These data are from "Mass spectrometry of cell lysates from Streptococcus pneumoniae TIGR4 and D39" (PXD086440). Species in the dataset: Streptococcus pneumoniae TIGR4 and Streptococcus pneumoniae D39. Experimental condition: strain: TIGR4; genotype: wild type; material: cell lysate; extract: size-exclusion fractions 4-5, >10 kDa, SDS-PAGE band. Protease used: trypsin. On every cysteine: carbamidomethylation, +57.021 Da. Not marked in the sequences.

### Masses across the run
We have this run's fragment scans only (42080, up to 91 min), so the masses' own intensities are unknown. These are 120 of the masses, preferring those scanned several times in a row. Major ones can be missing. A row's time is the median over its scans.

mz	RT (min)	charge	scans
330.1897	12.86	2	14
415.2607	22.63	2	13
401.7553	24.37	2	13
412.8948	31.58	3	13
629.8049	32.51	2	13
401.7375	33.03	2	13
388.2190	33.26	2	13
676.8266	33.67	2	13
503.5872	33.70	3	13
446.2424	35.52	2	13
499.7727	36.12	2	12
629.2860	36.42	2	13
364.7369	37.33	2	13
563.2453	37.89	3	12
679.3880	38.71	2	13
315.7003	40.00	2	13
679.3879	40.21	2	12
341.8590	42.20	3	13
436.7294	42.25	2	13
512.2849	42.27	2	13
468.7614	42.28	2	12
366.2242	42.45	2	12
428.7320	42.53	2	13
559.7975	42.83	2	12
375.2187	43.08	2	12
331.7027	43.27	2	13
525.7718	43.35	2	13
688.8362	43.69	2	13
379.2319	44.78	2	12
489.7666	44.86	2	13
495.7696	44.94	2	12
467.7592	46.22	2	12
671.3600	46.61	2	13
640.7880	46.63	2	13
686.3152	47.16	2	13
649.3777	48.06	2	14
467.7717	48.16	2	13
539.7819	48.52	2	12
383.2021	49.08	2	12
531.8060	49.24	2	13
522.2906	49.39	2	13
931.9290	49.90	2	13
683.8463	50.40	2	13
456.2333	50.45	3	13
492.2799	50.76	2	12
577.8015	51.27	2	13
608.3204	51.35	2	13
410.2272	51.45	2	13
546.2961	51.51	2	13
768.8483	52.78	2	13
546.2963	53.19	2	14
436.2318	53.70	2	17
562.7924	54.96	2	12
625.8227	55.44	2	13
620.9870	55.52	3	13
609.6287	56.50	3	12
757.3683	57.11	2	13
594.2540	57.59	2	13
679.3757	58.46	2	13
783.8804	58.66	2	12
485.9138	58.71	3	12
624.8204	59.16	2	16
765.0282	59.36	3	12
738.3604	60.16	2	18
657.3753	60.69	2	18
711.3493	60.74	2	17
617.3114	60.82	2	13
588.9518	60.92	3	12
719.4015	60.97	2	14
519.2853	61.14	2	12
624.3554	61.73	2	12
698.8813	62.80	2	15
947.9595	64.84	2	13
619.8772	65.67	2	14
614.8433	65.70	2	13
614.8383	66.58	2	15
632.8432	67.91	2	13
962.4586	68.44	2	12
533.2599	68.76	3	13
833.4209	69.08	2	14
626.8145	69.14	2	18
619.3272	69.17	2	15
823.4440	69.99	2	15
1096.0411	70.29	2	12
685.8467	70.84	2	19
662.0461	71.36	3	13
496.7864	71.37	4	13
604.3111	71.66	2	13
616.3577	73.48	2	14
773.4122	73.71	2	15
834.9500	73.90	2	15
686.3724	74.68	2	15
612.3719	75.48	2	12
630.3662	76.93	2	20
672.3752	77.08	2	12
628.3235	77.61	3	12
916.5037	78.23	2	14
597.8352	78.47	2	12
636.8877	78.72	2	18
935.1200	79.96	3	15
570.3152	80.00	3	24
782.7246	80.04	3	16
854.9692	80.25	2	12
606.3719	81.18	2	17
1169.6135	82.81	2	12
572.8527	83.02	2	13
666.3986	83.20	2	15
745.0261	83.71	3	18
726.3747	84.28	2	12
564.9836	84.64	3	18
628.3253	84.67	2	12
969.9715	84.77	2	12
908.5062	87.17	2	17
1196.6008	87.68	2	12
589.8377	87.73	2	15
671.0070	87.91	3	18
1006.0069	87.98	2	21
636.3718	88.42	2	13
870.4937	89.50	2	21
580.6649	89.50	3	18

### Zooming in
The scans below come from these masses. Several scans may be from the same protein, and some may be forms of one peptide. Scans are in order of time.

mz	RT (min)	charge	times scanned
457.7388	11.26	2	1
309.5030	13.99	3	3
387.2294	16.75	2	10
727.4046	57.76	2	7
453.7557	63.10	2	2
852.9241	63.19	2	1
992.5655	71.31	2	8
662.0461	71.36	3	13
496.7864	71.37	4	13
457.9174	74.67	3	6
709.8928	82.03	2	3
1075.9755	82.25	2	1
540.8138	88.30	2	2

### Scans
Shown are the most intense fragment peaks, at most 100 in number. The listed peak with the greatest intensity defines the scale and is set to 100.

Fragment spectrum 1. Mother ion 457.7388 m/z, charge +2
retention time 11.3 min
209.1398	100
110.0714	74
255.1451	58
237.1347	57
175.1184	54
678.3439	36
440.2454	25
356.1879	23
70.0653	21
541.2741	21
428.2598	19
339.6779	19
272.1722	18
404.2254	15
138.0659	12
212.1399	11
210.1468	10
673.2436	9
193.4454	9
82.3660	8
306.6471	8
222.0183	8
Match: HVHHTQR 99%
From: Phosphate transport system permease protein PstA (SPD_1230, A0A0H2ZQV6)
Peak identities:
- 110.07: imm(H)
- 175.12: y_1
- 209.14: a_2
- 237.13: b_2
- 339.68: y_5(2+)
- 356.19: b_3-H2O
- 404.23: y_3
- 678.34: y_5

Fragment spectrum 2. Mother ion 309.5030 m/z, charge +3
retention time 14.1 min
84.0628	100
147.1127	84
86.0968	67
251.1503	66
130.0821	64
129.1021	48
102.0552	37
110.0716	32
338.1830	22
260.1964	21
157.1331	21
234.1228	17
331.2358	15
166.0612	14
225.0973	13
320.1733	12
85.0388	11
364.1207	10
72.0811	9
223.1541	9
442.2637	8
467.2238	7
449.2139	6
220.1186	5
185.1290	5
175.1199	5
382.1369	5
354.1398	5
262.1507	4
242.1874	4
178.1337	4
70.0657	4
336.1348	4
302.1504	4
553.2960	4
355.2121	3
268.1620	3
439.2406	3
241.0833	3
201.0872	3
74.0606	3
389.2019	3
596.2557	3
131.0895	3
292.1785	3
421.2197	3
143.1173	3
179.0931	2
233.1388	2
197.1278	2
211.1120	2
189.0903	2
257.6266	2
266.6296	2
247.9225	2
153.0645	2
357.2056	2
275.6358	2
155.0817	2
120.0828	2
Match: LHSEEAIK 99%
From: Pyruvate oxidase (spxB, Q54970)
Peak identities:
- 74.06: y_1(2+)
- 86.10: imm(L/I)
- 102.06: imm(E)
- 110.07: imm(H)
- 129.10: y_1-H2O
- 147.11: y_1
- 157.13: internal AI-CO
- 185.13: internal AI
- 201.09: internal EA
- 223.15: a_2
- 225.10: internal HS
- 233.14: b_2-H2O
- 242.19: y_2-H2O
- 251.15: b_2
- 260.20: y_2
- 320.17: b_3-H2O
- 331.24: y_3
- 338.18: b_3
- 354.14: internal HSE
- 442.26: y_4-H2O
- 449.21: b_4-H2O
- 467.22: b_4

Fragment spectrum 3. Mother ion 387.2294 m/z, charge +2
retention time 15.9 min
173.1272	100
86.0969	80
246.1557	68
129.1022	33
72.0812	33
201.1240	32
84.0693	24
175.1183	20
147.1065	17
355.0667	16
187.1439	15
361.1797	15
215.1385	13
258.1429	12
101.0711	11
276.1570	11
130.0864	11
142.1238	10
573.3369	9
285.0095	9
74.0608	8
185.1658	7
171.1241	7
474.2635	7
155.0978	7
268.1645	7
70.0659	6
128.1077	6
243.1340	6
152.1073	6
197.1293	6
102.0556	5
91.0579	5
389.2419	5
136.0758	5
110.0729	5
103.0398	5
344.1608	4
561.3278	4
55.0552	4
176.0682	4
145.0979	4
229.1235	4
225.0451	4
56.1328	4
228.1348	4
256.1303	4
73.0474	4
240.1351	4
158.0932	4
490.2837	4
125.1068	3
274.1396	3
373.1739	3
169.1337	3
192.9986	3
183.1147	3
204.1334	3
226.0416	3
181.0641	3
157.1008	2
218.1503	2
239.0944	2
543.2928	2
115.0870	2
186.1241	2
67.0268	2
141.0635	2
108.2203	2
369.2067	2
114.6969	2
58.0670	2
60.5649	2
Match: TVVIDAR 99%
From: Pyruvate oxidase (spxB, Q54970)
Peak identities:
- 72.08: imm(V)
- 74.06: a_1
- 86.10: imm(L/I)
- 158.09: y_1-NH3
- 173.13: a_2
- 175.12: y_1
- 183.11: b_2-H2O
- 201.12: b_2
- 229.12: y_4-NH3(2+)
- 246.16: y_2
- 344.16: y_3-NH3
- 361.18: y_3
- 474.26: y_4
- 573.34: y_5

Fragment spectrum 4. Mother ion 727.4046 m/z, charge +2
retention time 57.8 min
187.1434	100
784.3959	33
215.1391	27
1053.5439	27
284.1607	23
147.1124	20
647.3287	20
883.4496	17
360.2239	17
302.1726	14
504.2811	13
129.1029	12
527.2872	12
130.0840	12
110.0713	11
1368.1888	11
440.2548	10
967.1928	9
Match: TISVGLVHTADAAAK 99%
From: PTS system, mannose-specific IIC component (manM, A0A0H2ZNJ8)
Peak identities:
- 110.07: imm(H)
- 129.10: y_1-H2O
- 130.08: y_1-NH3
- 147.11: y_1
- 187.14: a_2
- 215.14: b_2
- 284.16: b_3-H2O
- 302.17: b_3
- 360.22: y_4
- 440.25: b_5-H2O
- 527.29: y_11(2+)
- 647.33: y_7
- 784.40: y_8

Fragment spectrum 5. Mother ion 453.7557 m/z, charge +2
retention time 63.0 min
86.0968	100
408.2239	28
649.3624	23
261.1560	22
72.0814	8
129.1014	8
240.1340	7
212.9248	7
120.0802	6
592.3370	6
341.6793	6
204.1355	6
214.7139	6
Match: GSLGAIFGGK 99%
From: Membrane protein, putative (SPD_1198, A0A0H2ZMI6)
Peak identities:
- 86.10: imm(L/I)
- 120.08: imm(F)
- 129.10: y_1-H2O
- 204.14: y_2
- 240.13: b_3-H2O
- 261.16: y_3
- 408.22: y_4
- 592.34: y_6
- 649.36: y_7

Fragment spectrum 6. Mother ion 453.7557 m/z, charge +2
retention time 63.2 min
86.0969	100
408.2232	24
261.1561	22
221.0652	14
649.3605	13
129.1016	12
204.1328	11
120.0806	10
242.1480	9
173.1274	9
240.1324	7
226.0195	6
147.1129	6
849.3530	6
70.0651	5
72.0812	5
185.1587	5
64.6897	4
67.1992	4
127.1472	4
The same precursor as scan 5 and at about the same time. The peaks in common include scan 5's y_2, y_3, y_4 and y_7.
Match: GSLGAIFGGK 99%
From: Membrane protein, putative (SPD_1198, A0A0H2ZMI6)
Peak identities:
- 86.10: imm(L/I)
- 120.08: imm(F)
- 129.10: y_1-H2O
- 147.11: y_1
- 204.13: y_2
- 240.13: b_3-H2O
- 242.15: internal LGA
- 261.16: y_3
- 408.22: y_4
- 649.36: y_7

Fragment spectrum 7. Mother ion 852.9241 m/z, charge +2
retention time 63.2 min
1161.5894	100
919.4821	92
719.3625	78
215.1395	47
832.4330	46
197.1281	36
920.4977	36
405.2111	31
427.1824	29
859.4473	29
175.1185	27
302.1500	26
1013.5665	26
Match: EISDVNQSISNLTER 90%
From: DnaB/C C-terminal domain-containing protein (SPD_1405, A0A0H2ZNT4)
Peak identities:
- 175.12: y_1
- 215.14: a_2
- 405.21: y_3
- 427.18: b_4-H2O
- 719.36: y_6
- 919.48: y_8
- 1161.59: y_10

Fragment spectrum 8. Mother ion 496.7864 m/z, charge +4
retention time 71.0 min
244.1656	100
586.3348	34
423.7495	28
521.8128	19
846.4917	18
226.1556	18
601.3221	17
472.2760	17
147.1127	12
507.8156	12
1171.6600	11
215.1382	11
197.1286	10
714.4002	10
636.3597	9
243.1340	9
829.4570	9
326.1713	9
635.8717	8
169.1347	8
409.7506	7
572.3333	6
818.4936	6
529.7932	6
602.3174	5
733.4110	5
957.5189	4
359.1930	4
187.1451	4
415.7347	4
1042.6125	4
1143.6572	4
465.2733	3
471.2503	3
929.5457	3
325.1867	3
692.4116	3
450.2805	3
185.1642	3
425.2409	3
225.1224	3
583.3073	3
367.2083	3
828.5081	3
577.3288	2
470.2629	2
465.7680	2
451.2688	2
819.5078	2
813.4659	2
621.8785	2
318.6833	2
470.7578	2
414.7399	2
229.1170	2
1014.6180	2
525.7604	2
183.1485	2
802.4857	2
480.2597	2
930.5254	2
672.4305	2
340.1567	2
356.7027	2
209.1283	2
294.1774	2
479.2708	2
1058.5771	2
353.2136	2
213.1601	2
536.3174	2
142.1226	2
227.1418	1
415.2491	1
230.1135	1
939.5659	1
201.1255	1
Match: ITQHRPLPVEVLELDPK 99%
From: Pyruvate oxidase (spxB, Q54970)
Peak identities:
- 147.11: y_1
- 185.16: internal VL-CO
- 187.15: a_2
- 197.13: b_2-H2O
- 201.13: internal VE-CO
- 213.16: internal VL
- 215.14: b_2
- 225.12: internal LE-H2O
- 226.16: y_2-H2O
- 227.14: y_2-NH3
- 229.12: internal VE
- 230.11: internal TQ
- 243.13: internal LE
- 244.17: y_2
- 318.68: b_5(2+)
- 325.19: b_3-H2O
- 326.17: b_3-NH3
- 359.19: y_3
- 367.21: b_6(2+)
- 414.74: b_7-H2O(2+)
- 423.75: b_7(2+)
- 425.24: internal PVEV
- 472.28: y_4
- 480.26: b_4
- 521.81: b_9(2+)
- 577.33: b_10-H2O(2+)
- 583.31: y_5-H2O
- 586.33: b_10(2+)
- 601.32: y_5
- 635.87: b_11(2+)
- 636.36: b_5
- 692.41: b_12(2+)
- 714.40: y_6
- 733.41: b_6
- 813.47: y_7
- 829.46: b_7-NH3
- 846.49: b_7
- 1014.62: a_9
- 1042.61: b_9
- 1143.66: a_10
- 1171.66: b_10

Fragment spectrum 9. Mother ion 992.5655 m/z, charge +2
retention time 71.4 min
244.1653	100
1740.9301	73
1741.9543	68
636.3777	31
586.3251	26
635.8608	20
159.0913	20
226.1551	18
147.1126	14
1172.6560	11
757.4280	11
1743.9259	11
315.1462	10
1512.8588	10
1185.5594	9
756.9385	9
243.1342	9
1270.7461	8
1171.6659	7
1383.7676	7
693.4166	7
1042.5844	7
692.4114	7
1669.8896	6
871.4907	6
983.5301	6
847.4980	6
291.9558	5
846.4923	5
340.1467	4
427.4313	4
Same neutral mass as scan 8, in a different charge state and at about the same time. Recurring here: scan 8's b_7, b_10, b_10(2+), b_11(2+), b_12(2+), y_1 and y_2.
Match: ITQHRPLPVEVLELDPK 90%
From: Pyruvate oxidase (spxB, Q54970)
Peak identities:
- 147.11: y_1
- 226.16: y_2-H2O
- 243.13: internal LE
- 244.17: y_2
- 586.33: b_10(2+)
- 635.86: b_11(2+)
- 692.41: b_12(2+)
- 756.94: b_13(2+)
- 846.49: b_7
- 1171.67: b_10
- 1270.75: b_11
- 1512.86: b_13
- 1740.93: b_15

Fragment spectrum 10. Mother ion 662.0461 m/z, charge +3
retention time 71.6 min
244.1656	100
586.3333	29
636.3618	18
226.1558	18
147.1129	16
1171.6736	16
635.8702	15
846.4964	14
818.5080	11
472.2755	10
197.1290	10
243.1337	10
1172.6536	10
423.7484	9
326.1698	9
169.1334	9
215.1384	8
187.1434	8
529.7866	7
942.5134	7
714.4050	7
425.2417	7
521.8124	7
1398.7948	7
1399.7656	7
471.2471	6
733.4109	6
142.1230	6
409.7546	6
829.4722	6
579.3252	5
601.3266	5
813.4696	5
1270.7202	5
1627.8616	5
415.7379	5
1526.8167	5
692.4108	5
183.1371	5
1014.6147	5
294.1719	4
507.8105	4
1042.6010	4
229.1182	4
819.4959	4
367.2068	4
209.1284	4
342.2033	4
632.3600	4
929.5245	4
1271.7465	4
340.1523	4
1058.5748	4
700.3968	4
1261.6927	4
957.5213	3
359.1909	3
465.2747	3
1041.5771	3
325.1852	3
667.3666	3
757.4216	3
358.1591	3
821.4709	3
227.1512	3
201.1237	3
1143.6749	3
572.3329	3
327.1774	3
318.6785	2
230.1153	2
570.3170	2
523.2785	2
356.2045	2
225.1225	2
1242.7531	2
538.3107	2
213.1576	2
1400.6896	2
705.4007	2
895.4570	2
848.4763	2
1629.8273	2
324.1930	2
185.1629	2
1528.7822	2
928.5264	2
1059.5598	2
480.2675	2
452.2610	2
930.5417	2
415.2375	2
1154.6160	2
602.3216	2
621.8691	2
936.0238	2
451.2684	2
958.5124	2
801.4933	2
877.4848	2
The same neutral mass as scan 9, at another charge and at about the same time. Recurring here: scan 9's b_7, b_10, b_10(2+), b_11, b_11(2+), b_12(2+), y_1 and y_2.
Match: ITQHRPLPVEVLELDPK 99%
From: Pyruvate oxidase (spxB, Q54970)
Peak identities:
- 147.11: y_1
- 187.14: a_2
- 197.13: b_2-H2O
- 201.12: internal VE-CO
- 215.14: b_2
- 225.12: internal LE-H2O
- 226.16: y_2-H2O
- 229.12: internal VE
- 230.12: internal TQ
- 243.13: internal LE
- 244.17: y_2
- 318.68: b_5(2+)
- 324.19: internal EVL-H2O
- 325.19: b_3-H2O
- 326.17: b_3-NH3
- 340.15: internal ELD-H2O
- 342.20: internal EVL
- 358.16: internal ELD
- 359.19: y_3
- 367.21: b_6(2+)
- 415.24: b_7-NH3(2+)
- 423.75: b_7(2+)
- 425.24: internal PVEV
- 471.25: internal EVLE
- 472.28: y_4
- 521.81: b_9(2+)
- 586.33: b_10(2+)
- 601.33: y_5
- 635.87: b_11(2+)
- 636.36: b_5
- 667.37: internal PVEVLE
- 692.41: b_12(2+)
- 714.41: y_6
- 733.41: b_6
- 813.47: y_7
- 821.47: y_14(2+)
- 829.47: b_7-NH3
- 846.50: b_7
- 936.02: y_16(2+)
- 942.51: y_8
- 1014.61: a_9
- 1041.58: y_9
- 1042.60: b_9
- 1154.62: b_10-NH3
- 1171.67: b_10
- 1270.72: b_11

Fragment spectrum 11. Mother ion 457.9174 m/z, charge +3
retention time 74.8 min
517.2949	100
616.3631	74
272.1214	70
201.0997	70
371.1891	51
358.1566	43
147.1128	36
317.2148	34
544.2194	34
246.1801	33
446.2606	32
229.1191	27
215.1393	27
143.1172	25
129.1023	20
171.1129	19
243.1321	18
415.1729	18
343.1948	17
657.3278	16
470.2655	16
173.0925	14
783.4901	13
Match: IEDIDAVVAEAVK 99%
From: Pyruvate oxidase (spxB, Q54970)
Peak identities:
- 129.10: y_1-H2O
- 143.12: internal AV-CO
- 147.11: y_1
- 171.11: internal AV
- 215.14: a_2
- 229.12: internal DI
- 243.13: b_2
- 246.18: y_2
- 272.12: internal AEA
- 317.21: y_3
- 358.16: b_3
- 371.19: internal VAEA
- 446.26: y_4
- 517.29: y_5
- 616.36: y_6

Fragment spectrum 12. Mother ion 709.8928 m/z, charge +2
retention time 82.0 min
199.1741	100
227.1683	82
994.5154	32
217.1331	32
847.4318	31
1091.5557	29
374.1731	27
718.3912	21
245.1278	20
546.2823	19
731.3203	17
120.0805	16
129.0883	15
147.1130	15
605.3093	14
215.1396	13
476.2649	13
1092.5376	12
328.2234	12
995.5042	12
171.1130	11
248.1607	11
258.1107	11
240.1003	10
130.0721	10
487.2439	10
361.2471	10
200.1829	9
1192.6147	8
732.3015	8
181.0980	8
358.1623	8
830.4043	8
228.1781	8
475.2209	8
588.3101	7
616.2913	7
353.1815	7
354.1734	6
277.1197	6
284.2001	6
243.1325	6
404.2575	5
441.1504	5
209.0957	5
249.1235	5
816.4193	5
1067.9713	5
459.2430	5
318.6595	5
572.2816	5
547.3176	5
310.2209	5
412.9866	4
Match: LLTPFEIEDLTK 99%
From: DnaB/C C-terminal domain-containing protein (SPD_1405, A0A0H2ZNT4)
Peak identities:
- 120.08: imm(F)
- 147.11: y_1
- 248.16: y_2
- 328.22: b_3
- 358.16: internal IED
- 361.25: y_3
- 374.17: internal PFE
- 459.24: y_4-NH3
- 475.22: internal TPFE
- 476.26: y_4
- 546.28: y_9(2+)
- 605.31: y_5
- 718.39: y_6
- 731.32: internal PFEIED
- 830.40: y_7-NH3
- 847.43: y_7
- 994.52: y_8
- 1091.56: y_9
- 1192.61: y_10

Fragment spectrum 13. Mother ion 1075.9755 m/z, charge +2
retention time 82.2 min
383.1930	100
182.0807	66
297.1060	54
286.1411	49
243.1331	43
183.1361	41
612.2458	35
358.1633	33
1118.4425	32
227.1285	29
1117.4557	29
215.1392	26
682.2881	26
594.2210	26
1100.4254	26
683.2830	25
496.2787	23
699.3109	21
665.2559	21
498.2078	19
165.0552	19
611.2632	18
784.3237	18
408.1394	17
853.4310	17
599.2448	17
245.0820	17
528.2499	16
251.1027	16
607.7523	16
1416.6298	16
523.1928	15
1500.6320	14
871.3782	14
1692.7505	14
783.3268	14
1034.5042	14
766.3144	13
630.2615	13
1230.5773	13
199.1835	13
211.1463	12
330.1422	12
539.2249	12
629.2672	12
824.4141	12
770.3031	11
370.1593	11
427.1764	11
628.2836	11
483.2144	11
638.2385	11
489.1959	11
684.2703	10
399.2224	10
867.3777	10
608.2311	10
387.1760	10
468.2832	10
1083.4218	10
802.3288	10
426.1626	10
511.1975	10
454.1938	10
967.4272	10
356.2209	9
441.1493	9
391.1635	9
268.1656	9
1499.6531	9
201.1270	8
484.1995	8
Match: TGGNGGGGAATSNDPIGDILEDY 90%
From: PTS system, mannose-specific IIC component (manM, A0A0H2ZNJ8)
Peak identities:
- 182.08: y_1
- 268.17: internal PIG
- 286.14: internal IGD
- 297.11: y_2
- 330.14: b_4
- 356.22: internal ILE
- 358.16: internal LED
- 383.19: internal DPIG
- 399.22: internal IGDI
- 408.14: y_3-H2O
- 496.28: internal PIGDI
- 539.22: y_4
- 611.26: b_9-H2O
- 612.25: b_9-NH3
- 629.27: b_9
- 682.29: b_10-H2O
- 683.28: b_10-NH3
- 783.33: b_11-H2O
- 784.32: b_11-NH3
- 1034.50: y_9
- 1100.43: b_14-NH3
- 1117.46: b_14
- 1499.65: b_18

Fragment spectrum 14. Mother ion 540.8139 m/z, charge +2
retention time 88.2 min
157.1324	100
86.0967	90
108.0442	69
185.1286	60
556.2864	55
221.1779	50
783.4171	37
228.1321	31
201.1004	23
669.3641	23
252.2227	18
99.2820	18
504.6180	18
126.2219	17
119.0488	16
Match: ALLNLFSFR 99%
From: Sucrose phosphorylase (gtfA, A0A0H2ZLN9)
Peak identities:
- 86.10: imm(L/I)
- 157.13: a_2
- 185.13: b_2
- 228.13: internal LN
- 556.29: y_4
- 669.36: y_5
- 783.42: y_6

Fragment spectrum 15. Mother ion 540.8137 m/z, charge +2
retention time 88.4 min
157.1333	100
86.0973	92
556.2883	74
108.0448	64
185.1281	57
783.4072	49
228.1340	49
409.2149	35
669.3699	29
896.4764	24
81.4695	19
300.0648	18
The same precursor as scan 14 and at about the same time. Recurring here: that scan's b_2, y_4, y_5 and y_6.
Match: ALLNLFSFR 99%
From: Sucrose phosphorylase (gtfA, A0A0H2ZLN9)
Peak identities:
- 86.10: imm(L/I)
- 157.13: a_2
- 185.13: b_2
- 228.13: internal LN
- 409.21: y_3
- 556.29: y_4
- 669.37: y_5
- 783.41: y_6

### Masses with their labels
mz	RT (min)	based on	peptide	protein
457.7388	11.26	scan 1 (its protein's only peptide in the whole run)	HVHHTQR	Phosphate transport system permease protein PstA (A0A0H2ZQV6) (rests on one peptide)
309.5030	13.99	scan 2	LHSEEAIK	spxB
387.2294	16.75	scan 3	TVVIDAR	spxB
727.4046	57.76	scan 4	TISVGLVHTADAAAK	manM
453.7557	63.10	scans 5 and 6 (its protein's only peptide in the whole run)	GSLGAIFGGK	Membrane protein, putative (A0A0H2ZMI6) (rests on one peptide)
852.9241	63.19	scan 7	EISDVNQSISNLTER	DnaB/C C-terminal domain-containing protein (A0A0H2ZNT4)
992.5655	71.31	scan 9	ITQHRPLPVEVLELDPK	spxB
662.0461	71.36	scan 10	ITQHRPLPVEVLELDPK	spxB
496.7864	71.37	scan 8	ITQHRPLPVEVLELDPK	spxB
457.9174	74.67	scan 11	IEDIDAVVAEAVK	spxB
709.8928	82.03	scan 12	LLTPFEIEDLTK	DnaB/C C-terminal domain-containing protein (A0A0H2ZNT4)
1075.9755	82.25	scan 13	TGGNGGGGAATSNDPIGDILEDY	manM
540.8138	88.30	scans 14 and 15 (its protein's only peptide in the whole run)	ALLNLFSFR	gtfA (rests on one peptide)

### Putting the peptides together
- Scans 2, 3, 8, 9, 10 and 11: 4 peptides of Pyruvate oxidase (spxB, Q54970). These scans cover residues 512-524 and 531-562 of its 591 residues.
- Scans 4 and 13: 2 peptides of PTS system, mannose-specific IIC component (manM, A0A0H2ZNJ8). These scans cover residues 117-131 and 245-267 of its 267 residues.
- Scans 7 and 12: 2 peptides of DnaB/C C-terminal domain-containing protein (SPD_1405, A0A0H2ZNT4). These scans cover residues 61-75 and 136-147 of its 225 residues.